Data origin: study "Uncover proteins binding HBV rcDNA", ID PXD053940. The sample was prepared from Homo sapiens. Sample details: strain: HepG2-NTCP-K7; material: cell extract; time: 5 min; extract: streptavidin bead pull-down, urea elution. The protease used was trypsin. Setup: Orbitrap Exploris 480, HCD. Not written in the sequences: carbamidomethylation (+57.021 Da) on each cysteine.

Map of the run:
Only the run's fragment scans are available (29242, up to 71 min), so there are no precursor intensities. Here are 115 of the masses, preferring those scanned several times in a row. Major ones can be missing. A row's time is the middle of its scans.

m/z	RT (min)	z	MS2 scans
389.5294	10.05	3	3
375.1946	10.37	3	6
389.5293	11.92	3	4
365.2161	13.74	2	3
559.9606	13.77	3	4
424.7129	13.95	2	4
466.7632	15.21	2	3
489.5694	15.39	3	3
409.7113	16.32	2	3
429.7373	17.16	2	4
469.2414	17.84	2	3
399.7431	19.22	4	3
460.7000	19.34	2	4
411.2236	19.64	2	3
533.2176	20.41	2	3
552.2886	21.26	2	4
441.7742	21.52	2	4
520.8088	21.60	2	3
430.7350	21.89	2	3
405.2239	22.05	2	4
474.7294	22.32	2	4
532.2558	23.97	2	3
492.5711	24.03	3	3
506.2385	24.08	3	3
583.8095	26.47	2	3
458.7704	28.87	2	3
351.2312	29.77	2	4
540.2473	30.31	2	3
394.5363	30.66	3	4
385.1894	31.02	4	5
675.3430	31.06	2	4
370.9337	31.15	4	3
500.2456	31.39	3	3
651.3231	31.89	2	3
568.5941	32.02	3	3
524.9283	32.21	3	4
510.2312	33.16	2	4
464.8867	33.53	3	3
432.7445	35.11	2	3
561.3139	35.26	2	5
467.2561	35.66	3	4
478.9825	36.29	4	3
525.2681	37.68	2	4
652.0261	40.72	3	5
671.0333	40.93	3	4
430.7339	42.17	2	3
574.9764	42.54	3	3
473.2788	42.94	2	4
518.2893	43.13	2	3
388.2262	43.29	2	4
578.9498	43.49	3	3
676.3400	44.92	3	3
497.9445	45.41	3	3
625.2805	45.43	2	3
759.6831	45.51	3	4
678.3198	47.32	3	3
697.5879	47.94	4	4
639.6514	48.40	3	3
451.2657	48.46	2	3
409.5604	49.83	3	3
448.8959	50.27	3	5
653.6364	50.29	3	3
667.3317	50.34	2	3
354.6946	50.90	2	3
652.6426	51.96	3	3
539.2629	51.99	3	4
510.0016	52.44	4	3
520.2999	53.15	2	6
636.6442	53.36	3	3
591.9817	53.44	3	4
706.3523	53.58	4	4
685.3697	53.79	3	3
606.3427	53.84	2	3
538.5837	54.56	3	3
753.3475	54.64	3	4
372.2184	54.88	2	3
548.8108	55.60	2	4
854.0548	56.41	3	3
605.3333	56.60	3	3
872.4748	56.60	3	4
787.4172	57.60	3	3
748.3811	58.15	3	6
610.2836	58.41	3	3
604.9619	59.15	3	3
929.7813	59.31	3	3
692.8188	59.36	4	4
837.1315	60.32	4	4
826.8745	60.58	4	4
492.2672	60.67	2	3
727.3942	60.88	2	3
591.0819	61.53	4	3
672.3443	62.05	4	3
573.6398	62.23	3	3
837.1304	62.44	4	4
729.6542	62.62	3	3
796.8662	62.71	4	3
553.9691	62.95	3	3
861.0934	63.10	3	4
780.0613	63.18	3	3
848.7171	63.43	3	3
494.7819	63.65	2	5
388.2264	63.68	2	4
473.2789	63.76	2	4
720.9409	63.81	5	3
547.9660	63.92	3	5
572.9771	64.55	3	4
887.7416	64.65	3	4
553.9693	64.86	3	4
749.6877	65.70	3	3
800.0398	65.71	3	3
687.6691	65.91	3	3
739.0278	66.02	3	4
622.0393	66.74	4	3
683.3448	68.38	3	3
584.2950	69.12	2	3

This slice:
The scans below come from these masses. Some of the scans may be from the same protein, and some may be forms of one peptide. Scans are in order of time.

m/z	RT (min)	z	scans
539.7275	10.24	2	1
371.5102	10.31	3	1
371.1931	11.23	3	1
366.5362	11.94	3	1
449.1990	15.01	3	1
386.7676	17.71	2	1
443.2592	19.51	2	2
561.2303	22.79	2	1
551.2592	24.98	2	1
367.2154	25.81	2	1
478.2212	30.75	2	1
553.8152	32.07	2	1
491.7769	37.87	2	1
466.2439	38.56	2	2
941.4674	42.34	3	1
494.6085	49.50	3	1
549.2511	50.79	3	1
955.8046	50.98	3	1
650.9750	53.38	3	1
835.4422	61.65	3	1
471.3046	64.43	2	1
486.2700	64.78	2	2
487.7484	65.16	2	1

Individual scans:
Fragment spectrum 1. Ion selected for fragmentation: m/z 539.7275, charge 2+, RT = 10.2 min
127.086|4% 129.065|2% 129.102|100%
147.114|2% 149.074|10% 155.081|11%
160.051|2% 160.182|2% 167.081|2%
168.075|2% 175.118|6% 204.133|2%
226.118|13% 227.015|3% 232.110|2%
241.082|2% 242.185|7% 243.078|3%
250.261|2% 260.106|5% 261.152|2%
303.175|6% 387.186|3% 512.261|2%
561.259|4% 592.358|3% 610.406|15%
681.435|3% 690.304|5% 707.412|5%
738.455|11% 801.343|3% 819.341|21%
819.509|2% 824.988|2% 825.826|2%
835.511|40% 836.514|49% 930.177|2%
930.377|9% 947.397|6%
Peptide candidates:
* MQEEEEQR (prob. 0.99)
Fragment matches:
127.086|4%[?] 129.065|2%[?] 129.102|100%[?]
147.114|2%[?] 149.074|10%[?] 155.081|11%[?]
160.051|2%[?] 160.182|2%[?] 167.081|2%[?]
168.075|2%[?] 175.118|6%[y1] 204.133|2%[?]
226.118|13%[?] 227.015|3%[?] 232.110|2%[a2]
241.082|2%[?] 242.185|7%[?] 243.078|3%[b2-17]
250.261|2%[?] 260.106|5%[b2] 261.152|2%[?]
303.175|6%[y2] 387.186|3%[?] 512.261|2%[?]
561.259|4%[y4] 592.358|3%[?] 610.406|15%[?]
681.435|3%[?] 690.304|5%[y5] 707.412|5%[?]
738.455|11%[?] 801.343|3%[y6-18] 819.341|21%[y6]
819.509|2%[?] 824.988|2%[?] 825.826|2%[?]
835.511|40%[?] 836.514|49%[?] 930.177|2%[?]
930.377|9%[y7-17] 947.397|6%[y7]

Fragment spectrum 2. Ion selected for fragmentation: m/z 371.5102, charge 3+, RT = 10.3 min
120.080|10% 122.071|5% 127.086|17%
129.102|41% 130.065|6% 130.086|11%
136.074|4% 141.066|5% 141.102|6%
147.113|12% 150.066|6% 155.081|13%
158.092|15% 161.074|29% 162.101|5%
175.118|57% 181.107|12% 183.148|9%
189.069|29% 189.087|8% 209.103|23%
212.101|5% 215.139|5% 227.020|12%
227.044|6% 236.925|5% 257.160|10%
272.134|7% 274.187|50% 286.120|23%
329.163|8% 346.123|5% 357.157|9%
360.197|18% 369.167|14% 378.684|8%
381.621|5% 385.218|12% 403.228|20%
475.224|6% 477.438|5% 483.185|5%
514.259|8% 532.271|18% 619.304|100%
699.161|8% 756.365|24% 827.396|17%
Peptide candidates:
* PGMAHSEEVR (prob. 0.99)
Fragment matches:
120.080|10%[?] 122.071|5%[?] 127.086|17%[a2]
129.102|41%[?] 130.065|6%[?] 130.086|11%[?]
136.074|4%[?] 141.066|5%[?] 141.102|6%[?]
147.113|12%[?] 150.066|6%[?] 155.081|13%[b2]
158.092|15%[y1-17] 161.074|29%[internal GM-28] 162.101|5%[?]
175.118|57%[y1] 181.107|12%[internal AH-28] 183.148|9%[?]
189.069|29%[internal GM] 189.087|8%[?] 209.103|23%[internal AH]
212.101|5%[?] 215.139|5%[?] 227.020|12%[?]
227.044|6%[?] 236.925|5%[?] 257.160|10%[y2-17]
272.134|7%[?] 274.187|50%[y2] 286.120|23%[b3]
329.163|8%[a4] 346.123|5%[internal SEE] 357.157|9%[b4]
360.197|18%[?] 369.167|14%[?] 378.684|8%[y6^2]
381.621|5%[?] 385.218|12%[y3-18] 403.228|20%[y3]
475.224|6%[?] 477.438|5%[?] 483.185|5%[internal HSEE]
514.259|8%[y4-18] 532.271|18%[y4] 619.304|100%[y5]
699.161|8%[?] 756.365|24%[y6] 827.396|17%[y7]

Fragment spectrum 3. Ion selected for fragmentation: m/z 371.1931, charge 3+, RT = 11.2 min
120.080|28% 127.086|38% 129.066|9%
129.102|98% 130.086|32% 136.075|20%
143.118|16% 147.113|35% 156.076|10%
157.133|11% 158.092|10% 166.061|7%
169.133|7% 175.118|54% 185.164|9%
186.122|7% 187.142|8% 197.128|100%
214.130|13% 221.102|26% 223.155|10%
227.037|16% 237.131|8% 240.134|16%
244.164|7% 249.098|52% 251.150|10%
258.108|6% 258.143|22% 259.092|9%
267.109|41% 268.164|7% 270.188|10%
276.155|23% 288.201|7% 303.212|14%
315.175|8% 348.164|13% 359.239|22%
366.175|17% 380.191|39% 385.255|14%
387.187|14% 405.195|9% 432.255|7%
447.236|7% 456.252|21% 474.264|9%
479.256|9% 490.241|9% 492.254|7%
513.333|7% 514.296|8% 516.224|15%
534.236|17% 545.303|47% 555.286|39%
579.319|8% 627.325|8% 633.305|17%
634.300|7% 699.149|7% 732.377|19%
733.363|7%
Peptide candidates:
* LEHVVEEEK (prob. 0.99)
Fragment matches:
120.080|28%[?] 127.086|38%[?] 129.066|9%[?]
129.102|98%[y1-18] 130.086|32%[y1-17] 136.075|20%[?]
143.118|16%[?] 147.113|35%[y1] 156.076|10%[?]
157.133|11%[?] 158.092|10%[?] 166.061|7%[?]
169.133|7%[?] 175.118|54%[?] 185.164|9%[?]
186.122|7%[?] 187.142|8%[?] 197.128|100%[?]
214.130|13%[?] 221.102|26%[?] 223.155|10%[?]
227.037|16%[?] 237.131|8%[?] 240.134|16%[b4^2]
244.164|7%[?] 249.098|52%[?] 251.150|10%[?]
258.108|6%[?] 258.143|22%[y2-18] 259.092|9%[?]
267.109|41%[?] 268.164|7%[?] 270.188|10%[?]
276.155|23%[y2] 288.201|7%[?] 303.212|14%[?]
315.175|8%[?] 348.164|13%[internal EHV-18] 359.239|22%[?]
366.175|17%[internal EHV] 380.191|39%[b3] 385.255|14%[?]
387.187|14%[y3-18] 405.195|9%[y3] 432.255|7%[?]
447.236|7%[?] 456.252|21%[?] 474.264|9%[?]
479.256|9%[b4] 490.241|9%[?] 492.254|7%[?]
513.333|7%[?] 514.296|8%[?] 516.224|15%[y4-18]
534.236|17%[y4] 545.303|47%[?] 555.286|39%[?]
579.319|8%[?] 627.325|8%[?] 633.305|17%[y5]
634.300|7%[?] 699.149|7%[?] 732.377|19%[y6]
733.363|7%[?]

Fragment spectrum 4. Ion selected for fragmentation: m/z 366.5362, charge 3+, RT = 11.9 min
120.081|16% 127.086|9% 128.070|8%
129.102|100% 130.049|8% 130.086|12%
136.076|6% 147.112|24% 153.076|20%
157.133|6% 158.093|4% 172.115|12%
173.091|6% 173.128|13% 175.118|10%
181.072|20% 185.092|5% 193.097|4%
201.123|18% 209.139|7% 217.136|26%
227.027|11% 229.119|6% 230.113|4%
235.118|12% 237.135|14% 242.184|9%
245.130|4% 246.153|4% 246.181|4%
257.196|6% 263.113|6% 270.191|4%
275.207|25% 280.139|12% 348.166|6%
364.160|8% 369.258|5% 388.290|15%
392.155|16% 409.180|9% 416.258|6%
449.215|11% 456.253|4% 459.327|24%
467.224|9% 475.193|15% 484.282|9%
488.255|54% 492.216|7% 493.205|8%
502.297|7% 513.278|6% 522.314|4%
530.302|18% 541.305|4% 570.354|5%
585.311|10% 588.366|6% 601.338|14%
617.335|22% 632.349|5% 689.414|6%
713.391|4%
Peptide candidates:
* [Carbamyl]-HVETEALKK (prob. 0.90)
Fragment matches:
120.081|16%[?] 127.086|9%[?] 128.070|8%[?]
129.102|100%[y1-18] 130.049|8%[?] 130.086|12%[y1-17]
136.076|6%[?] 147.112|24%[y1] 153.076|20%[a1]
157.133|6%[?] 158.093|4%[?] 172.115|12%[?]
173.091|6%[?] 173.128|13%[?] 175.118|10%[?]
181.072|20%[b1] 185.092|5%[?] 193.097|4%[?]
201.123|18%[?] 209.139|7%[?] 217.136|26%[?]
227.027|11%[?] 229.119|6%[?] 230.113|4%[?]
235.118|12%[?] 237.135|14%[?] 242.184|9%[?]
245.130|4%[?] 246.153|4%[?] 246.181|4%[?]
257.196|6%[y2-18] 263.113|6%[?] 270.191|4%[?]
275.207|25%[y2] 280.139|12%[b2] 348.166|6%[?]
364.160|8%[?] 369.258|5%[?] 388.290|15%[y3]
392.155|16%[?] 409.180|9%[b3] 416.258|6%[?]
449.215|11%[?] 456.253|4%[?] 459.327|24%[y4]
467.224|9%[?] 475.193|15%[?] 484.282|9%[?]
488.255|54%[?] 492.216|7%[b4-18] 493.205|8%[?]
502.297|7%[?] 513.278|6%[?] 522.314|4%[?]
530.302|18%[?] 541.305|4%[?] 570.354|5%[y5-18]
585.311|10%[?] 588.366|6%[y5] 601.338|14%[?]
617.335|22%[?] 632.349|5%[?] 689.414|6%[y6]
713.391|4%[?]

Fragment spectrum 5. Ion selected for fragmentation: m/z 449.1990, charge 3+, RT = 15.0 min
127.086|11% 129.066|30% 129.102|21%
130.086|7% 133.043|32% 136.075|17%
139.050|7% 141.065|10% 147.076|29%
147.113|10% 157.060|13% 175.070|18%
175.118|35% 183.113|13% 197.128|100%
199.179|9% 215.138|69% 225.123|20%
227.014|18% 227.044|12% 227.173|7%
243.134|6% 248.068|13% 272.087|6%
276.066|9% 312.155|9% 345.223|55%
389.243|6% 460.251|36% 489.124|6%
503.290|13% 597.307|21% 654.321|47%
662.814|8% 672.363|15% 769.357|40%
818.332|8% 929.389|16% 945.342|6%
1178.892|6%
Peptide candidates:
* ELSSCDGHDGLR (prob. 0.99)
Fragment matches:
127.086|11%[?] 129.066|30%[?] 129.102|21%[?]
130.086|7%[?] 133.043|32%[C(cam) immonium] 136.075|17%[?]
139.050|7%[?] 141.065|10%[?] 147.076|29%[internal SS-28]
147.113|10%[?] 157.060|13%[internal SS-18] 175.070|18%[internal SS]
175.118|35%[y1] 183.113|13%[?] 197.128|100%[?]
199.179|9%[?] 215.138|69%[a2] 225.123|20%[b2-18]
227.014|18%[?] 227.044|12%[?] 227.173|7%[?]
243.134|6%[b2] 248.068|13%[internal SC] 272.087|6%[?]
276.066|9%[internal CD] 312.155|9%[b3-18] 345.223|55%[y3]
389.243|6%[?] 460.251|36%[y4] 489.124|6%[?]
503.290|13%[?] 597.307|21%[y5] 654.321|47%[y6]
662.814|8%[?] 672.363|15%[?] 769.357|40%[y7]
818.332|8%[?] 929.389|16%[y8] 945.342|6%[?]
1178.892|6%[?]

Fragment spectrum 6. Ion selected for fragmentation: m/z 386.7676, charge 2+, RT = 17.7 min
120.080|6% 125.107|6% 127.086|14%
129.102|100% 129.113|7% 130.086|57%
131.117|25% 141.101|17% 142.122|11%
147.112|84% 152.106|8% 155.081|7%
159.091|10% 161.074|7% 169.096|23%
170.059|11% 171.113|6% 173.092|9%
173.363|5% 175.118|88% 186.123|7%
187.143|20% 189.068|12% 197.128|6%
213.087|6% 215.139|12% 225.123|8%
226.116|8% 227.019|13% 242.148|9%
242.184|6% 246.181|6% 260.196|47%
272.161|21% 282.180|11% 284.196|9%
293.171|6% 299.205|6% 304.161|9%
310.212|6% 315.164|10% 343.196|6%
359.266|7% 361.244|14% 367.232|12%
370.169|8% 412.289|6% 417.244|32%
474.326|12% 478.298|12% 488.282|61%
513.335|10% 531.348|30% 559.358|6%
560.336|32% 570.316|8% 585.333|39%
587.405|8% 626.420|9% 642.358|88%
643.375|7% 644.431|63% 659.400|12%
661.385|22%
Peptide candidates:
* KGLLLTK (prob. 0.85)
* KGLLTLK (prob. 0.15)
Fragment matches for the first candidate:
120.080|6%[?] 125.107|6%[?] 127.086|14%[?]
129.102|100%[y1-18] 129.113|7%[?] 130.086|57%[y1-17]
131.117|25%[?] 141.101|17%[?] 142.122|11%[?]
147.112|84%[y1] 152.106|8%[?] 155.081|7%[?]
159.091|10%[?] 161.074|7%[?] 169.096|23%[b2-17]
170.059|11%[?] 171.113|6%[?] 173.092|9%[?]
173.363|5%[?] 175.118|88%[?] 186.123|7%[b2]
187.143|20%[?] 189.068|12%[?] 197.128|6%[?]
213.087|6%[?] 215.139|12%[?] 225.123|8%[?]
226.116|8%[?] 227.019|13%[?] 242.148|9%[?]
242.184|6%[?] 246.181|6%[?] 260.196|47%[?]
272.161|21%[?] 282.180|11%[b3-17] 284.196|9%[internal GLL]
293.171|6%[?] 299.205|6%[b3] 304.161|9%[?]
310.212|6%[?] 315.164|10%[?] 343.196|6%[?]
359.266|7%[?] 361.244|14%[y3] 367.232|12%[?]
370.169|8%[?] 412.289|6%[b4] 417.244|32%[?]
474.326|12%[y4] 478.298|12%[?] 488.282|61%[?]
513.335|10%[?] 531.348|30%[?] 559.358|6%[?]
560.336|32%[?] 570.316|8%[?] 585.333|39%[?]
587.405|8%[y5] 626.420|9%[b6] 642.358|88%[?]
643.375|7%[?] 644.431|63%[y6] 659.400|12%[?]
661.385|22%[?]

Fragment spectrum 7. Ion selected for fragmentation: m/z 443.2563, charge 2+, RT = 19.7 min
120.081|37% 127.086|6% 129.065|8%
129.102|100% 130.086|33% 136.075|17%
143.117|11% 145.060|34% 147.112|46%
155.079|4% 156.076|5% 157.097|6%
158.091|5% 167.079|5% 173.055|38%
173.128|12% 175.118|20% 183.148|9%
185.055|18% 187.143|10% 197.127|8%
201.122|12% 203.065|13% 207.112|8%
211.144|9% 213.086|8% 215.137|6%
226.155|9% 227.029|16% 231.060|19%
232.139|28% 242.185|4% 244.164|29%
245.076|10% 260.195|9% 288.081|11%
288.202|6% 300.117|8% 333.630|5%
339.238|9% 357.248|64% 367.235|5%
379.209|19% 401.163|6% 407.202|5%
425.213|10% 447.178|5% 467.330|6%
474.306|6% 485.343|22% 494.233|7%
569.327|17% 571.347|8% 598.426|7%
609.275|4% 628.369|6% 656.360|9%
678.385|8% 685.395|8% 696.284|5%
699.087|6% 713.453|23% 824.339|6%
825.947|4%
Peptide candidates:
* [Carbamyl]-EDIKPLK (prob. 0.90)
Fragment matches:
120.081|37%[?] 127.086|6%[?] 129.065|8%[?]
129.102|100%[y1-18] 130.086|33%[y1-17] 136.075|17%[?]
143.117|11%[?] 145.060|34%[a1] 147.112|46%[y1]
155.079|4%[?] 156.076|5%[?] 157.097|6%[?]
158.091|5%[?] 167.079|5%[?] 173.055|38%[b1]
173.128|12%[?] 175.118|20%[?] 183.148|9%[?]
185.055|18%[?] 187.143|10%[?] 197.127|8%[?]
201.122|12%[?] 203.065|13%[?] 207.112|8%[?]
211.144|9%[?] 213.086|8%[?] 215.137|6%[?]
226.155|9%[?] 227.029|16%[?] 231.060|19%[?]
232.139|28%[?] 242.185|4%[y2-18] 244.164|29%[?]
245.076|10%[?] 260.195|9%[y2] 288.081|11%[b2]
288.202|6%[?] 300.117|8%[?] 333.630|5%[?]
339.238|9%[y3-18] 357.248|64%[y3] 367.235|5%[?]
379.209|19%[?] 401.163|6%[b3] 407.202|5%[?]
425.213|10%[?] 447.178|5%[?] 467.330|6%[y4-18]
474.306|6%[?] 485.343|22%[y4] 494.233|7%[?]
569.327|17%[?] 571.347|8%[?] 598.426|7%[y5]
609.275|4%[?] 628.369|6%[?] 656.360|9%[?]
678.385|8%[?] 685.395|8%[?] 696.284|5%[?]
699.087|6%[?] 713.453|23%[y6] 824.339|6%[?]
825.947|4%[?]

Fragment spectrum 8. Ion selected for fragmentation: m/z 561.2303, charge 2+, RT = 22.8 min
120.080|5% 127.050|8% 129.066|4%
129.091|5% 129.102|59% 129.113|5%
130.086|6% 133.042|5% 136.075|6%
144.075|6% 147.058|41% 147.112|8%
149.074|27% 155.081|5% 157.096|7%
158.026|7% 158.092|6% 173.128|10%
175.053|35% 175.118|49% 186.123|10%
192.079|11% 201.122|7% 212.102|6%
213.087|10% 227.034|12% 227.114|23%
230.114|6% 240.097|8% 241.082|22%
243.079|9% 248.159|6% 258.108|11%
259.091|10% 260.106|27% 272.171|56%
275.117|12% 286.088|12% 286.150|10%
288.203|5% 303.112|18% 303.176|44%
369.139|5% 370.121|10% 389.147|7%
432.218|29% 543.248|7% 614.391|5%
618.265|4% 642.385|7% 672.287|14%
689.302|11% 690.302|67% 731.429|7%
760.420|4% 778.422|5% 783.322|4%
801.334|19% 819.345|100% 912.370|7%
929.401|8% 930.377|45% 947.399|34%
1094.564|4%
Relative to scan 1, this peptide measures about 43.01 Da heavier. The peaks in common include scan 1's y1, y2, y5, y6 and y7. Shifted by that mass: scan 1's b2 to 303.112.
Peptide candidates:
* [Carbamyl]-MQEEEEQR (prob. 0.85)
Fragment matches:
120.080|5%[?] 127.050|8%[?] 129.066|4%[?]
129.091|5%[?] 129.102|59%[?] 129.113|5%[R immonium]
130.086|6%[?] 133.042|5%[?] 136.075|6%[?]
144.075|6%[?] 147.058|41%[a1] 147.112|8%[?]
149.074|27%[?] 155.081|5%[?] 157.096|7%[?]
158.026|7%[?] 158.092|6%[y1-17] 173.128|10%[?]
175.053|35%[b1] 175.118|49%[y1] 186.123|10%[?]
192.079|11%[?] 201.122|7%[?] 212.102|6%[?]
213.087|10%[?] 227.034|12%[?] 227.114|23%[?]
230.114|6%[internal QE-28] 240.097|8%[internal QE-18] 241.082|22%[internal EE-18]
243.079|9%[?] 248.159|6%[?] 258.108|11%[internal QE]
259.091|10%[internal EE] 260.106|27%[?] 272.171|56%[?]
275.117|12%[a2] 286.088|12%[?] 286.150|10%[y2-17]
288.203|5%[?] 303.112|18%[b2] 303.176|44%[y2]
369.139|5%[?] 370.121|10%[?] 389.147|7%[?]
432.218|29%[y3] 543.248|7%[y4-18] 614.391|5%[?]
618.265|4%[?] 642.385|7%[?] 672.287|14%[y5-18]
689.302|11%[?] 690.302|67%[y5] 731.429|7%[?]
760.420|4%[?] 778.422|5%[?] 783.322|4%[?]
801.334|19%[y6-18] 819.345|100%[y6] 912.370|7%[?]
929.401|8%[?] 930.377|45%[y7-17] 947.399|34%[y7]
1094.564|4%[?]

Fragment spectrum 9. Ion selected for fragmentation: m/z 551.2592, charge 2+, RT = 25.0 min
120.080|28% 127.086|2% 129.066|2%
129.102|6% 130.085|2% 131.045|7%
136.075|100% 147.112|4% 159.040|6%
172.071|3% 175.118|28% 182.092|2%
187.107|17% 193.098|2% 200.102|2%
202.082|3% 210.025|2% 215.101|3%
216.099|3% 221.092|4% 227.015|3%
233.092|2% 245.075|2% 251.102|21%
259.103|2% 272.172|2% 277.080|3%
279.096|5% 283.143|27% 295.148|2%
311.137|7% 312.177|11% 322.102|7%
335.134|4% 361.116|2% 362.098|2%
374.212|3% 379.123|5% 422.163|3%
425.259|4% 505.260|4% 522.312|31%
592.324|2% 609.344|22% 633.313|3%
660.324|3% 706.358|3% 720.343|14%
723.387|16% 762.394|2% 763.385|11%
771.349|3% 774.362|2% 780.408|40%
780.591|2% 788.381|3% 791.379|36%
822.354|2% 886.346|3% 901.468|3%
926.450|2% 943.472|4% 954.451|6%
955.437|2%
Peptide candidates:
* [Carbamyl]-DYGNSPLHR (prob. 0.85)
Fragment matches:
120.080|28%[?] 127.086|2%[?] 129.066|2%[?]
129.102|6%[?] 130.085|2%[?] 131.045|7%[a1]
136.075|100%[Y immonium] 147.112|4%[?] 159.040|6%[b1]
172.071|3%[internal GN] 175.118|28%[y1] 182.092|2%[?]
187.107|17%[?] 193.098|2%[internal YG-28] 200.102|2%[?]
202.082|3%[internal NS] 210.025|2%[?] 215.101|3%[?]
216.099|3%[?] 221.092|4%[internal YG] 227.015|3%[?]
233.092|2%[?] 245.075|2%[?] 251.102|21%[?]
259.103|2%[internal GNS] 272.172|2%[?] 277.080|3%[?]
279.096|5%[?] 283.143|27%[?] 295.148|2%[y2-17]
311.137|7%[?] 312.177|11%[y2] 322.102|7%[b2]
335.134|4%[internal YGN] 361.116|2%[b3-18] 362.098|2%[?]
374.212|3%[?] 379.123|5%[b3] 422.163|3%[internal YGNS]
425.259|4%[y3] 505.260|4%[?] 522.312|31%[y4]
592.324|2%[y5-17] 609.344|22%[y5] 633.313|3%[?]
660.324|3%[?] 706.358|3%[y6-17] 720.343|14%[?]
723.387|16%[y6] 762.394|2%[y7-18] 763.385|11%[y7-17]
771.349|3%[?] 774.362|2%[?] 780.408|40%[y7]
780.591|2%[?] 788.381|3%[?] 791.379|36%[?]
822.354|2%[?] 886.346|3%[?] 901.468|3%[?]
926.450|2%[y8-17] 943.472|4%[y8] 954.451|6%[?]
955.437|2%[?]

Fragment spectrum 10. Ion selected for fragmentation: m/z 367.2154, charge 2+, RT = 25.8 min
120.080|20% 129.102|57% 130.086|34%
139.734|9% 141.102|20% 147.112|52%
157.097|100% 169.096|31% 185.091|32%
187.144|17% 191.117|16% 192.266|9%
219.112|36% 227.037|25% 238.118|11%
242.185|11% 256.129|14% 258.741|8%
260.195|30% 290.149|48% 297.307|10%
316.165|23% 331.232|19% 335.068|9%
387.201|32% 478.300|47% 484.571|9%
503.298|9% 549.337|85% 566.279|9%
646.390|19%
Peptide candidates:
* SPAFALK (prob. 0.99)
Fragment matches:
120.080|20%[F immonium] 129.102|57%[y1-18] 130.086|34%[y1-17]
139.734|9%[?] 141.102|20%[internal PA-28] 147.112|52%[y1]
157.097|100%[a2] 169.096|31%[internal PA] 185.091|32%[b2]
187.144|17%[?] 191.117|16%[internal AF-28] 192.266|9%[?]
219.112|36%[internal AF] 227.037|25%[?] 238.118|11%[b3-18]
242.185|11%[y2-18] 256.129|14%[b3] 258.741|8%[?]
260.195|30%[y2] 290.149|48%[internal AFA] 297.307|10%[?]
316.165|23%[internal PAF] 331.232|19%[y3] 335.068|9%[?]
387.201|32%[internal PAFA] 478.300|47%[y4] 484.571|9%[?]
503.298|9%[?] 549.337|85%[y5] 566.279|9%[?]
646.390|19%[y6]

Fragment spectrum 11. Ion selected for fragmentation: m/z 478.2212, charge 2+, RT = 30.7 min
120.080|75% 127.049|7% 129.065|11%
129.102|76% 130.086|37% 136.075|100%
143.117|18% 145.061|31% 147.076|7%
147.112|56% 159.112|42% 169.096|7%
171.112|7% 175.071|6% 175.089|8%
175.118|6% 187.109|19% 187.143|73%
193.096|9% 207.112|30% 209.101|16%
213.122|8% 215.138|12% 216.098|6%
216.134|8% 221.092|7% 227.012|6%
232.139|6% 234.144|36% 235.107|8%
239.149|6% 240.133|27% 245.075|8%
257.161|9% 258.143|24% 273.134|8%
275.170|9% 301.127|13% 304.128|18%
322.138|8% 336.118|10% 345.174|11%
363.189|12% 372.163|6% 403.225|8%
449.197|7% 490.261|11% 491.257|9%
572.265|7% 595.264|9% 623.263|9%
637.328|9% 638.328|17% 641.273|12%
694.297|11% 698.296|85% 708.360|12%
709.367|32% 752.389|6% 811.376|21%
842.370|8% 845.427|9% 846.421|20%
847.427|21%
Peptide candidates:
* [Carbamyl]-TLGYDESK (prob. 0.90)
Fragment matches:
120.080|75%[?] 127.049|7%[?] 129.065|11%[?]
129.102|76%[y1-18] 130.086|37%[y1-17] 136.075|100%[Y immonium]
143.117|18%[?] 145.061|31%[b1] 147.076|7%[?]
147.112|56%[y1] 159.112|42%[?] 169.096|7%[?]
171.112|7%[?] 175.071|6%[?] 175.089|8%[?]
175.118|6%[?] 187.109|19%[?] 187.143|73%[?]
193.096|9%[?] 207.112|30%[?] 209.101|16%[?]
213.122|8%[?] 215.138|12%[?] 216.098|6%[?]
216.134|8%[y2-18] 221.092|7%[?] 227.012|6%[?]
232.139|6%[?] 234.144|36%[y2] 235.107|8%[?]
239.149|6%[?] 240.133|27%[b2-18] 245.075|8%[?]
257.161|9%[?] 258.143|24%[b2] 273.134|8%[?]
275.170|9%[?] 301.127|13%[?] 304.128|18%[?]
322.138|8%[?] 336.118|10%[internal GYD] 345.174|11%[y3-18]
363.189|12%[y3] 372.163|6%[?] 403.225|8%[?]
449.197|7%[?] 490.261|11%[?] 491.257|9%[?]
572.265|7%[?] 595.264|9%[?] 623.263|9%[y5-18]
637.328|9%[?] 638.328|17%[?] 641.273|12%[y5]
694.297|11%[?] 698.296|85%[y6] 708.360|12%[?]
709.367|32%[?] 752.389|6%[?] 811.376|21%[y7]
842.370|8%[?] 845.427|9%[?] 846.421|20%[?]
847.427|21%[?]

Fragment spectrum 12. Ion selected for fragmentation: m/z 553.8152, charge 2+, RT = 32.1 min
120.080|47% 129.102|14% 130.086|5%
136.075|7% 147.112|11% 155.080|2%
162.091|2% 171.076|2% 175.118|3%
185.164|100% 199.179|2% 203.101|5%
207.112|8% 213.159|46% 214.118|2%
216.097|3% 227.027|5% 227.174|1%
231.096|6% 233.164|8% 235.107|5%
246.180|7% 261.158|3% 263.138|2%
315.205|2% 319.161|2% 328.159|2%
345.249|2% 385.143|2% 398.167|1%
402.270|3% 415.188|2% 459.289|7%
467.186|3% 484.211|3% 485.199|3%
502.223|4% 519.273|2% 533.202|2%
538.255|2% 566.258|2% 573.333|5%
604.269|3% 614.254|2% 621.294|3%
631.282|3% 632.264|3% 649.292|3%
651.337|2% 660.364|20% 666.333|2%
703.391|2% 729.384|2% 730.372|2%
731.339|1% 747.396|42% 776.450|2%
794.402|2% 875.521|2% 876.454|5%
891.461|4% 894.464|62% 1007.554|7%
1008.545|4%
Peptide candidates:
* VLFSSNGGVVK (prob. 0.99)
Fragment matches:
120.080|47%[F immonium] 129.102|14%[y1-18] 130.086|5%[y1-17]
136.075|7%[?] 147.112|11%[y1] 155.080|2%[?]
162.091|2%[?] 171.076|2%[?] 175.118|3%[?]
185.164|100%[a2] 199.179|2%[?] 203.101|5%[?]
207.112|8%[internal FS-28] 213.159|46%[b2] 214.118|2%[internal GGV]
216.097|3%[?] 227.027|5%[?] 227.174|1%[?]
231.096|6%[?] 233.164|8%[internal LF-28] 235.107|5%[internal FS]
246.180|7%[y2] 261.158|3%[internal LF] 263.138|2%[?]
315.205|2%[?] 319.161|2%[?] 328.159|2%[internal NGGV]
345.249|2%[y3] 385.143|2%[?] 398.167|1%[?]
402.270|3%[y4] 415.188|2%[?] 459.289|7%[y5]
467.186|3%[?] 484.211|3%[?] 485.199|3%[?]
502.223|4%[?] 519.273|2%[?] 533.202|2%[?]
538.255|2%[?] 566.258|2%[?] 573.333|5%[y6]
604.269|3%[?] 614.254|2%[?] 621.294|3%[?]
631.282|3%[?] 632.264|3%[?] 649.292|3%[?]
651.337|2%[?] 660.364|20%[y7] 666.333|2%[?]
703.391|2%[?] 729.384|2%[y8-18] 730.372|2%[y8-17]
731.339|1%[?] 747.396|42%[y8] 776.450|2%[?]
794.402|2%[?] 875.521|2%[?] 876.454|5%[y9-18]
891.461|4%[?] 894.464|62%[y9] 1007.554|7%[y10]
1008.545|4%[?]

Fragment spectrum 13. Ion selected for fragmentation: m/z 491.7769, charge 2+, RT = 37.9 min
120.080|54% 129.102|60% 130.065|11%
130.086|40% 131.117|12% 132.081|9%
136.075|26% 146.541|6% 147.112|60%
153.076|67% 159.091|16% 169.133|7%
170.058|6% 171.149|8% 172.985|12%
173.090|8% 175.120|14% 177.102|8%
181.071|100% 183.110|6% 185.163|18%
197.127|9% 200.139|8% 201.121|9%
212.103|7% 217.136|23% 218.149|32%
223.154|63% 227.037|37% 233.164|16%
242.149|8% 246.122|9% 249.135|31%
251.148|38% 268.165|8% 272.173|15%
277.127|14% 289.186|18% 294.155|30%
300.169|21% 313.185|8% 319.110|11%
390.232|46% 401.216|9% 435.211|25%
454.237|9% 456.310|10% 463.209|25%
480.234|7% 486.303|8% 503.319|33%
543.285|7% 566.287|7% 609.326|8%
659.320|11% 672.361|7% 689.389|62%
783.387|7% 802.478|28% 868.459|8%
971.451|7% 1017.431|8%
Peptide candidates:
* [Carbamyl]-HIWITAAK (prob. 0.90)
Fragment matches:
120.080|54%[?] 129.102|60%[y1-18] 130.065|11%[?]
130.086|40%[y1-17] 131.117|12%[?] 132.081|9%[?]
136.075|26%[?] 146.541|6%[?] 147.112|60%[y1]
153.076|67%[a1] 159.091|16%[W immonium] 169.133|7%[?]
170.058|6%[?] 171.149|8%[?] 172.985|12%[?]
173.090|8%[internal TA] 175.120|14%[?] 177.102|8%[?]
181.071|100%[b1] 183.110|6%[?] 185.163|18%[?]
197.127|9%[?] 200.139|8%[y2-18] 201.121|9%[y2-17]
212.103|7%[?] 217.136|23%[?] 218.149|32%[y2]
223.154|63%[?] 227.037|37%[?] 233.164|16%[?]
242.149|8%[?] 246.122|9%[?] 249.135|31%[?]
251.148|38%[?] 268.165|8%[?] 272.173|15%[internal IW-28]
277.127|14%[?] 289.186|18%[y3] 294.155|30%[b2]
300.169|21%[internal IW] 313.185|8%[?] 319.110|11%[?]
390.232|46%[y4] 401.216|9%[internal WIT] 435.211|25%[?]
454.237|9%[?] 456.310|10%[?] 463.209|25%[?]
480.234|7%[b3] 486.303|8%[?] 503.319|33%[y5]
543.285|7%[?] 566.287|7%[?] 609.326|8%[?]
659.320|11%[?] 672.361|7%[?] 689.389|62%[y6]
783.387|7%[?] 802.478|28%[y7] 868.459|8%[?]
971.451|7%[?] 1017.431|8%[?]

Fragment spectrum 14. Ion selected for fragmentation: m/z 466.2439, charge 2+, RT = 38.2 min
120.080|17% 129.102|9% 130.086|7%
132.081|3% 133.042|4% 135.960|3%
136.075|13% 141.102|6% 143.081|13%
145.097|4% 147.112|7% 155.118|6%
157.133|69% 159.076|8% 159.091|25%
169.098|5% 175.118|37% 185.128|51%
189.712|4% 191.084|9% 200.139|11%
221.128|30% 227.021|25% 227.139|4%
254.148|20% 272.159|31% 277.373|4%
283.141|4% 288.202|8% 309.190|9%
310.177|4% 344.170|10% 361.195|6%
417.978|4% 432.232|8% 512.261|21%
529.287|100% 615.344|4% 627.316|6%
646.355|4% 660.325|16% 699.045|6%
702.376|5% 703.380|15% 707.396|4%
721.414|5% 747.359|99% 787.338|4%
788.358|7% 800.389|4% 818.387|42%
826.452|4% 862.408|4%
Peptide candidates:
* LASMPAWR (prob. 0.99)
Fragment matches:
120.080|17%[?] 129.102|9%[?] 130.086|7%[?]
132.081|3%[?] 133.042|4%[?] 135.960|3%[?]
136.075|13%[?] 141.102|6%[internal PA-28] 143.081|13%[?]
145.097|4%[?] 147.112|7%[?] 155.118|6%[?]
157.133|69%[a2] 159.076|8%[internal AS] 159.091|25%[W immonium]
169.098|5%[internal PA] 175.118|37%[y1] 185.128|51%[b2]
189.712|4%[?] 191.084|9%[?] 200.139|11%[?]
221.128|30%[?] 227.021|25%[?] 227.139|4%[?]
254.148|20%[b3-18] 272.159|31%[b3] 277.373|4%[?]
283.141|4%[?] 288.202|8%[?] 309.190|9%[?]
310.177|4%[?] 344.170|10%[y2-17] 361.195|6%[y2]
417.978|4%[?] 432.232|8%[y3] 512.261|21%[y4-17]
529.287|100%[y4] 615.344|4%[?] 627.316|6%[?]
646.355|4%[?] 660.325|16%[y5] 699.045|6%[?]
702.376|5%[?] 703.380|15%[?] 707.396|4%[?]
721.414|5%[?] 747.359|99%[y6] 787.338|4%[?]
788.358|7%[?] 800.389|4%[y7-18] 818.387|42%[y7]
826.452|4%[?] 862.408|4%[?]

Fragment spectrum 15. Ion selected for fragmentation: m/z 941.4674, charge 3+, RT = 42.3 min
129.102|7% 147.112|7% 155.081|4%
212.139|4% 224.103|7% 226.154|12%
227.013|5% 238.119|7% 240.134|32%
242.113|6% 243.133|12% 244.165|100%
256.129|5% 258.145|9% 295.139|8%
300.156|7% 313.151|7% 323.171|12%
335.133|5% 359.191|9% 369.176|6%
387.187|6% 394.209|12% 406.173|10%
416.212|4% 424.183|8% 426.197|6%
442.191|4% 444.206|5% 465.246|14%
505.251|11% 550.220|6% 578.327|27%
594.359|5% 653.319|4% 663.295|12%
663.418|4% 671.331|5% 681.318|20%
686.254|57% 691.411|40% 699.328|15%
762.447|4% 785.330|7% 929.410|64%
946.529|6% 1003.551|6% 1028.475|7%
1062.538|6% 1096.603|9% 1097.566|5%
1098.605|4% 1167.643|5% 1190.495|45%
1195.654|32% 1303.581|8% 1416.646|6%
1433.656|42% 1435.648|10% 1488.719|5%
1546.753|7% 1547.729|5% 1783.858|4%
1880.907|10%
Peptide candidates:
* GSLEGPSAPPQAALLPGNHVPNGCAADPK (prob. 0.90)
Fragment matches:
129.102|7%[y1-18] 147.112|7%[y1] 155.081|4%[internal GP]
212.139|4%[?] 224.103|7%[internal GPS-18] 226.154|12%[y2-18]
227.013|5%[?] 238.119|7%[internal PSA-18] 240.134|32%[b3-18]
242.113|6%[internal GPS] 243.133|12%[internal LE] 244.165|100%[y2]
256.129|5%[internal PSA] 258.145|9%[b3] 295.139|8%[?]
300.156|7%[internal LEG] 313.151|7%[internal GPSA] 323.171|12%[internal PPQ]
335.133|5%[?] 359.191|9%[y3] 369.176|6%[b4-18]
387.187|6%[b4] 394.209|12%[internal APPQ] 406.173|10%[?]
416.212|4%[a5] 424.183|8%[?] 426.197|6%[b5-18]
442.191|4%[?] 444.206|5%[b5] 465.246|14%[internal PPQAA]
505.251|11%[internal PGNHV] 550.220|6%[?] 578.327|27%[internal PPQAAL]
594.359|5%[internal PQAALL] 653.319|4%[?] 663.295|12%[?]
663.418|4%[?] 671.331|5%[a8] 681.318|20%[b8-18]
686.254|57%[?] 691.411|40%[?] 699.328|15%[b8]
762.447|4%[?] 785.330|7%[?] 929.410|64%[y9]
946.529|6%[?] 1003.551|6%[?] 1028.475|7%[y10]
1062.538|6%[y21^2] 1096.603|9%[?] 1097.566|5%[?]
1098.605|4%[?] 1167.643|5%[?] 1190.495|45%[?]
1195.654|32%[?] 1303.581|8%[?] 1416.646|6%[y14-17]
1433.656|42%[y14] 1435.648|10%[?] 1488.719|5%[?]
1546.753|7%[y15] 1547.729|5%[?] 1783.858|4%[?]
1880.907|10%[?]

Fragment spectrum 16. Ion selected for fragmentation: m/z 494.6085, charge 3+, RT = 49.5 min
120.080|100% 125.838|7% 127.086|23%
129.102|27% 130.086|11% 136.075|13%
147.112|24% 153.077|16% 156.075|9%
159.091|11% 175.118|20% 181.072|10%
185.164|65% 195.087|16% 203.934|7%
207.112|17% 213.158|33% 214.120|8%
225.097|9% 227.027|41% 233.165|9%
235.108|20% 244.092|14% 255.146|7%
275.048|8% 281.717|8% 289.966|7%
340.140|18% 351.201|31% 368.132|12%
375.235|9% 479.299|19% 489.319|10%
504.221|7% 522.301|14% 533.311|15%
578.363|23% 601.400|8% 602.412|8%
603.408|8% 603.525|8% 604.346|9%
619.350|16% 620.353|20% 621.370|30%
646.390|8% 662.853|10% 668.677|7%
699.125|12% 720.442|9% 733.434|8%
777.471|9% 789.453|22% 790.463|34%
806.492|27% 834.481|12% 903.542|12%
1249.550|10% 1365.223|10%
Compared with scan 12, the neutral mass is about 375.19 Da heavier. Shared peaks include scan 12's b2 and y1. Shifted by that mass: that scan's y2 to 621.370 (y5 here), y3 to 720.442 (y6 here), y5 to 834.481 (y8 here).
Peptide candidates:
* VLFSSNGGVVK[Carbamyl]GFK (prob. 0.90)
Fragment matches:
120.080|100%[F immonium] 125.838|7%[?] 127.086|23%[?]
129.102|27%[y1-18] 130.086|11%[y1-17] 136.075|13%[?]
147.112|24%[y1] 153.077|16%[?] 156.075|9%[?]
159.091|11%[?] 175.118|20%[?] 181.072|10%[?]
185.164|65%[a2] 195.087|16%[?] 203.934|7%[?]
207.112|17%[?] 213.158|33%[b2] 214.120|8%[internal GGV]
225.097|9%[?] 227.027|41%[?] 233.165|9%[?]
235.108|20%[?] 244.092|14%[?] 255.146|7%[?]
275.048|8%[?] 281.717|8%[?] 289.966|7%[?]
340.140|18%[?] 351.201|31%[y3] 368.132|12%[?]
375.235|9%[?] 479.299|19%[?] 489.319|10%[?]
504.221|7%[?] 522.301|14%[y4] 533.311|15%[?]
578.363|23%[?] 601.400|8%[?] 602.412|8%[?]
603.408|8%[?] 603.525|8%[?] 604.346|9%[y5-17]
619.350|16%[?] 620.353|20%[?] 621.370|30%[y5]
646.390|8%[?] 662.853|10%[?] 668.677|7%[?]
699.125|12%[?] 720.442|9%[y6] 733.434|8%[?]
777.471|9%[?] 789.453|22%[?] 790.463|34%[?]
806.492|27%[?] 834.481|12%[y8] 903.542|12%[?]
1249.550|10%[?] 1365.223|10%[?]

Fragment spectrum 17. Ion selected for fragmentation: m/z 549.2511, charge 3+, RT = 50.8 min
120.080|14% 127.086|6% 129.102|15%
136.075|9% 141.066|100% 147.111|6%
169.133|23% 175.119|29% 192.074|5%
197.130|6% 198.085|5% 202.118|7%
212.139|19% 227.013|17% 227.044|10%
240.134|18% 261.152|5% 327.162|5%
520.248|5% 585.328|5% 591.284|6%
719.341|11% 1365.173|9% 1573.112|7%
Peptide candidates: unknown

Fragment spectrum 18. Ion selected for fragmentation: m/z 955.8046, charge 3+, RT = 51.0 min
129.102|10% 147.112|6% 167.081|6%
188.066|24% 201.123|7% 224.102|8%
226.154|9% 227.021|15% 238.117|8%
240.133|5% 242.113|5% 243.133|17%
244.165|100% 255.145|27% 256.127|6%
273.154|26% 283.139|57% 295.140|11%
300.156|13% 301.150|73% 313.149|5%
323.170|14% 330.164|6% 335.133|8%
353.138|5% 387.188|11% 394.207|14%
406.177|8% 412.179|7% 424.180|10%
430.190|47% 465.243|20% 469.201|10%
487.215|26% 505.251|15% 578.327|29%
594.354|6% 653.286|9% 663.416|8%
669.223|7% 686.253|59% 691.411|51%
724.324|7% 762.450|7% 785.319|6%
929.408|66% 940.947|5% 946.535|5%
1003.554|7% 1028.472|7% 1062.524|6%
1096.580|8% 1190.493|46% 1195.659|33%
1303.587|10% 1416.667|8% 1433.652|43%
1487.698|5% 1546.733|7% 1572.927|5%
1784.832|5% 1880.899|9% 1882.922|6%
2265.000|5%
Peptide candidates:
* [Carbamyl]-GSLEGPSAPPQAALLPGNHVPNGCAADPK (prob. 0.40)
Fragment matches:
129.102|10%[y1-18] 147.112|6%[y1] 167.081|6%[?]
188.066|24%[b2] 201.123|7%[internal SL] 224.102|8%[internal GPS-18]
226.154|9%[y2-18] 227.021|15%[?] 238.117|8%[internal PSA-18]
240.133|5%[?] 242.113|5%[internal GPS] 243.133|17%[internal LE]
244.165|100%[y2] 255.145|27%[?] 256.127|6%[internal PSA]
273.154|26%[a3] 283.139|57%[b3-18] 295.140|11%[?]
300.156|13%[internal LEG] 301.150|73%[b3] 313.149|5%[internal GPSA]
323.170|14%[internal PPQ] 330.164|6%[internal SLE] 335.133|8%[?]
353.138|5%[?] 387.188|11%[internal SLEG] 394.207|14%[internal APPQ]
406.177|8%[?] 412.179|7%[b4-18] 424.180|10%[?]
430.190|47%[b4] 465.243|20%[internal PPQAA] 469.201|10%[b5-18]
487.215|26%[b5] 505.251|15%[internal PGNHV] 578.327|29%[internal PPQAAL]
594.354|6%[internal PQAALL] 653.286|9%[b7-18] 663.416|8%[?]
669.223|7%[?] 686.253|59%[?] 691.411|51%[?]
724.324|7%[b8-18] 762.450|7%[?] 785.319|6%[?]
929.408|66%[y9] 940.947|5%[?] 946.535|5%[?]
1003.554|7%[?] 1028.472|7%[y10] 1062.524|6%[y21^2]
1096.580|8%[?] 1190.493|46%[?] 1195.659|33%[?]
1303.587|10%[?] 1416.667|8%[?] 1433.652|43%[y14]
1487.698|5%[?] 1546.733|7%[y15] 1572.927|5%[?]
1784.832|5%[?] 1880.899|9%[?] 1882.922|6%[?]
2265.000|5%[?]

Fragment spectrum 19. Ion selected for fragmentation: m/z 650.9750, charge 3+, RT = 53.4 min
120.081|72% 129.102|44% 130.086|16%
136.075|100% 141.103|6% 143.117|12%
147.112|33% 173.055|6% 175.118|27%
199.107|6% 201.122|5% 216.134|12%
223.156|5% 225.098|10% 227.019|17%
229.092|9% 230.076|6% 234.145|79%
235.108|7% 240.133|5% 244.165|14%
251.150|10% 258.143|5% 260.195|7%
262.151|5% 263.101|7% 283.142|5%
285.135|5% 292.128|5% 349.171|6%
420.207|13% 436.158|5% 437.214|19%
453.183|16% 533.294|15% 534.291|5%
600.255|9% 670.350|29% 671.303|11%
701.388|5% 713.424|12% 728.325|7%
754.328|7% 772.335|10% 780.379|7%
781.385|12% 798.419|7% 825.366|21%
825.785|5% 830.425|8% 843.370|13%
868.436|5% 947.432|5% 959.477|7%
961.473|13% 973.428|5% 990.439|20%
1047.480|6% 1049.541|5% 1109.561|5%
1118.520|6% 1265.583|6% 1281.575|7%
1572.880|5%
Peptide candidates:
* [Carbamyl]-ANSHFATAFYQHLADSK (prob. 0.85)
Fragment matches:
120.081|72%[F immonium] 129.102|44%[y1-18] 130.086|16%[y1-17]
136.075|100%[Y immonium] 141.103|6%[?] 143.117|12%[?]
147.112|33%[y1] 173.055|6%[?] 175.118|27%[?]
199.107|6%[?] 201.122|5%[?] 216.134|12%[y2-18]
223.156|5%[internal HL-28] 225.098|10%[internal SH] 227.019|17%[?]
229.092|9%[b2] 230.076|6%[?] 234.145|79%[y2]
235.108|7%[?] 240.133|5%[?] 244.165|14%[?]
251.150|10%[internal HL] 258.143|5%[y5-18^2] 260.195|7%[?]
262.151|5%[?] 263.101|7%[?] 283.142|5%[?]
285.135|5%[internal HF] 292.128|5%[internal YQ] 349.171|6%[y3]
420.207|13%[y4] 436.158|5%[b4-17] 437.214|19%[internal HLAD]
453.183|16%[b4] 533.294|15%[y5] 534.291|5%[?]
600.255|9%[b5] 670.350|29%[y6] 671.303|11%[?]
701.388|5%[?] 713.424|12%[?] 728.325|7%[?]
754.328|7%[b7-18] 772.335|10%[b7] 780.379|7%[?]
781.385|12%[y7-17] 798.419|7%[y7] 825.366|21%[b8-18]
825.785|5%[?] 830.425|8%[?] 843.370|13%[b8]
868.436|5%[?] 947.432|5%[?] 959.477|7%[?]
961.473|13%[y8] 973.428|5%[?] 990.439|20%[b9]
1047.480|6%[?] 1049.541|5%[?] 1109.561|5%[?]
1118.520|6%[?] 1265.583|6%[?] 1281.575|7%[b11]
1572.880|5%[?]

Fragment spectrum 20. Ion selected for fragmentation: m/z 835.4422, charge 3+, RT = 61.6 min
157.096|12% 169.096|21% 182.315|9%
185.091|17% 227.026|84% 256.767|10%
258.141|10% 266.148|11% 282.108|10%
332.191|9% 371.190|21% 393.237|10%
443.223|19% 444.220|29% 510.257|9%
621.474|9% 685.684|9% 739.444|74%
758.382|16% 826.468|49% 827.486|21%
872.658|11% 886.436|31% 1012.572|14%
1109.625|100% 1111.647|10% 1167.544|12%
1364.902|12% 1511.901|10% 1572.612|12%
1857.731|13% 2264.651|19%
Peptide candidates:
* SGIGQPAFQPDSPLPSVSPALSPVR (prob. 0.90)
Fragment matches:
157.096|12%[internal SP-28] 169.096|21%[internal PA] 182.315|9%[?]
185.091|17%[internal SP] 227.026|84%[?] 256.767|10%[?]
258.141|10%[b3] 266.148|11%[?] 282.108|10%[?]
332.191|9%[?] 371.190|21%[internal PSVS] 393.237|10%[?]
443.223|19%[b5] 444.220|29%[internal QPAF] 510.257|9%[?]
621.474|9%[?] 685.684|9%[?] 739.444|74%[y7]
758.382|16%[b8] 826.468|49%[y8] 827.486|21%[?]
872.658|11%[?] 886.436|31%[b9] 1012.572|14%[y10]
1109.625|100%[y11] 1111.647|10%[?] 1167.544|12%[b12-18]
1364.902|12%[?] 1511.901|10%[?] 1572.612|12%[?]
1857.731|13%[?] 2264.651|19%[?]

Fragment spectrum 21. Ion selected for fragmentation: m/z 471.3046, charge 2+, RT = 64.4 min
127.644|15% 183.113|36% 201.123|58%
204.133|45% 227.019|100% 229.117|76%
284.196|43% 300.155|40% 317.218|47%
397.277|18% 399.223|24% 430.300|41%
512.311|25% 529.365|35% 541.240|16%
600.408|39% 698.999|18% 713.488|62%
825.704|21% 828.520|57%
Peptide candidates:
* IDLAVLLGK (prob. 0.99)
Fragment matches:
127.644|15%[?] 183.113|36%[?] 201.123|58%[a2]
204.133|45%[y2] 227.019|100%[?] 229.117|76%[b2]
284.196|43%[internal LAV] 300.155|40%[internal DLA] 317.218|47%[y3]
397.277|18%[internal LAVL] 399.223|24%[internal DLAV] 430.300|41%[y4]
512.311|25%[b5] 529.365|35%[y5] 541.240|16%[?]
600.408|39%[y6] 698.999|18%[?] 713.488|62%[y7]
825.704|21%[?] 828.520|57%[y8]

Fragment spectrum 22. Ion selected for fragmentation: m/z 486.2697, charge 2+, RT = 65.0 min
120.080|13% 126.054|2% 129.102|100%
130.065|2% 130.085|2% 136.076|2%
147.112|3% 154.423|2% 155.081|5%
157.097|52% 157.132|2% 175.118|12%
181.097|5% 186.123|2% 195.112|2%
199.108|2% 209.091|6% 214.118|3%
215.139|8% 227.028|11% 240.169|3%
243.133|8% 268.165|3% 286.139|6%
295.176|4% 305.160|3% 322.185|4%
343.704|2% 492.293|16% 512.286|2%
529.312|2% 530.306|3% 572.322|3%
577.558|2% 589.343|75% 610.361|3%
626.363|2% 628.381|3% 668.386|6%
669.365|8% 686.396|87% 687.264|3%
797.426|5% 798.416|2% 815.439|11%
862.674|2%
Peptide candidates:
* [Carbamyl]-IEPPGLFR (prob. 0.90)
Fragment matches:
120.080|13%[F immonium] 126.054|2%[?] 129.102|100%[a1]
130.065|2%[?] 130.085|2%[?] 136.076|2%[?]
147.112|3%[?] 154.423|2%[?] 155.081|5%[internal PG]
157.097|52%[b1] 157.132|2%[?] 175.118|12%[y1]
181.097|5%[?] 186.123|2%[?] 195.112|2%[internal PP]
199.108|2%[?] 209.091|6%[?] 214.118|3%[?]
215.139|8%[?] 227.028|11%[?] 240.169|3%[?]
243.133|8%[?] 268.165|3%[internal PGL] 286.139|6%[b2]
295.176|4%[y5^2] 305.160|3%[y2-17] 322.185|4%[y2]
343.704|2%[y6^2] 492.293|16%[y4] 512.286|2%[internal PPGLF]
529.312|2%[?] 530.306|3%[?] 572.322|3%[y5-17]
577.558|2%[?] 589.343|75%[y5] 610.361|3%[?]
626.363|2%[?] 628.381|3%[?] 668.386|6%[?]
669.365|8%[y6-17] 686.396|87%[y6] 687.264|3%[?]
797.426|5%[b7] 798.416|2%[y7-17] 815.439|11%[y7]
862.674|2%[?]

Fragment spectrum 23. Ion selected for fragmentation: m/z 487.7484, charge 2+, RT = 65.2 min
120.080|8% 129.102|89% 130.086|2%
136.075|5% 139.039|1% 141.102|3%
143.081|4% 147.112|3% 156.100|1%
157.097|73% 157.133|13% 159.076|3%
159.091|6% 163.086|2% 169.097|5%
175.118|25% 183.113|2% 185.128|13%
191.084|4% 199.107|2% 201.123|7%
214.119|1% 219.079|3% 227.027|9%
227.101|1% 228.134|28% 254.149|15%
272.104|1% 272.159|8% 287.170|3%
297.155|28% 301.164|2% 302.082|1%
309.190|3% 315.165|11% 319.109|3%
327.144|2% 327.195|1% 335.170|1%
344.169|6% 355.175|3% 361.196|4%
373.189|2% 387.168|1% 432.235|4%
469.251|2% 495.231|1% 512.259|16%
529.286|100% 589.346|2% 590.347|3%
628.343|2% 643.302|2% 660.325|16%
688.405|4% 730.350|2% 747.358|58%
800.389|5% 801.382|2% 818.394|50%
Relative to scan 14, this peptide measures about 43.01 Da heavier. The peaks in common include scan 14's y1, y2, y3, y4, y5, y6 and y7. Shifted by that mass: scan 14's b2 to 228.134, b3 to 315.165.
Peptide candidates:
* [Carbamyl]-LASMPAWR (prob. 0.85)
Fragment matches:
120.080|8%[?] 129.102|89%[a1] 130.086|2%[?]
136.075|5%[?] 139.039|1%[?] 141.102|3%[internal PA-28]
143.081|4%[?] 147.112|3%[?] 156.100|1%[?]
157.097|73%[b1] 157.133|13%[?] 159.076|3%[internal AS]
159.091|6%[W immonium] 163.086|2%[?] 169.097|5%[internal PA]
175.118|25%[y1] 183.113|2%[?] 185.128|13%[?]
191.084|4%[internal SM-28] 199.107|2%[?] 201.123|7%[?]
214.119|1%[?] 219.079|3%[internal SM] 227.027|9%[?]
227.101|1%[?] 228.134|28%[b2] 254.149|15%[?]
272.104|1%[?] 272.159|8%[?] 287.170|3%[a3]
297.155|28%[b3-18] 301.164|2%[?] 302.082|1%[?]
309.190|3%[?] 315.165|11%[b3] 319.109|3%[?]
327.144|2%[?] 327.195|1%[?] 335.170|1%[?]
344.169|6%[y2-17] 355.175|3%[internal PAW] 361.196|4%[y2]
373.189|2%[?] 387.168|1%[internal ASMP] 432.235|4%[y3]
469.251|2%[?] 495.231|1%[?] 512.259|16%[y4-17]
529.286|100%[y4] 589.346|2%[?] 590.347|3%[?]
628.343|2%[?] 643.302|2%[y5-17] 660.325|16%[y5]
688.405|4%[?] 730.350|2%[?] 747.358|58%[y6]
800.389|5%[?] 801.382|2%[?] 818.394|50%[y7]

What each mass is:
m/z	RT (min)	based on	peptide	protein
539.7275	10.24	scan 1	MQEEEEQR	ESPN
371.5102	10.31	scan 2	PGMAHSEEVR	ESPN
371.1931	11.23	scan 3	LEHVVEEEK	RFC5
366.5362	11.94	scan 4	[Carbamyl]-HVETEALKK	ESPN
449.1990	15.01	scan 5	ELSSCDGHDGLR	ESPN
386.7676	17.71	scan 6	KGLLLTK	RIOX1
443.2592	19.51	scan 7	[Carbamyl]-EDIKPLK	TOP1
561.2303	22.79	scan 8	[Carbamyl]-MQEEEEQR	ESPN
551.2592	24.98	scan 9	[Carbamyl]-DYGNSPLHR	PTBP1
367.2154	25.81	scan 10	SPAFALK	TPX2
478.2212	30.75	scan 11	[Carbamyl]-TLGYDESK	ESPN
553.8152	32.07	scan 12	VLFSSNGGVVK	PTBP1
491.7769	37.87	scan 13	[Carbamyl]-HIWITAAK	PRPF6
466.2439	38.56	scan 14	LASMPAWR	ESPN
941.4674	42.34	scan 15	GSLEGPSAPPQAALLPGNHVPNGCAADPK	ESPN
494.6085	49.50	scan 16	VLFSSNGGVVK[Carbamyl]GFK	PTBP1
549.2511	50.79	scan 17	unknown	-
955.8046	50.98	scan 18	[Carbamyl]-GSLEGPSAPPQAALLPGNHVPNGCAADPK (only a guess)	ESPN, if the peptide is right
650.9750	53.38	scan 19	[Carbamyl]-ANSHFATAFYQHLADSK	SERPINC1 of Bos taurus, a contaminant
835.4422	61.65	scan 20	SGIGQPAFQPDSPLPSVSPALSPVR	ESPN
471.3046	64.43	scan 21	IDLAVLLGK	UBAP2L
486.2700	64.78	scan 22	[Carbamyl]-IEPPGLFR	TOP1 (or a close relative)
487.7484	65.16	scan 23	[Carbamyl]-LASMPAWR	ESPN

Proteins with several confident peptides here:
- Scans 1, 2, 4, 5, 8, 11, 14, 15, 20 and 23: 8 peptides of Espin (ESPN, B1AK53). These scans cover residues 479-499, 535-544, 562-590, 679-703, 766-773, 783-790 and 829-836 of its 854 residues. Scan 18 may belong here too.
- Scans 7 and 22: 2 peptides of DNA topoisomerase 1 (TOP1, P11387). These scans cover residues 131-137 and 355-362 of its 765 residues. 1 of the peptides could also come from a close relative.
- Scans 9, 12 and 16: 3 peptides of Polypyrimidine tract-binding protein 1 (PTBP1, P26599). These scans cover residues 455-463 and 498-511 of its 557 residues.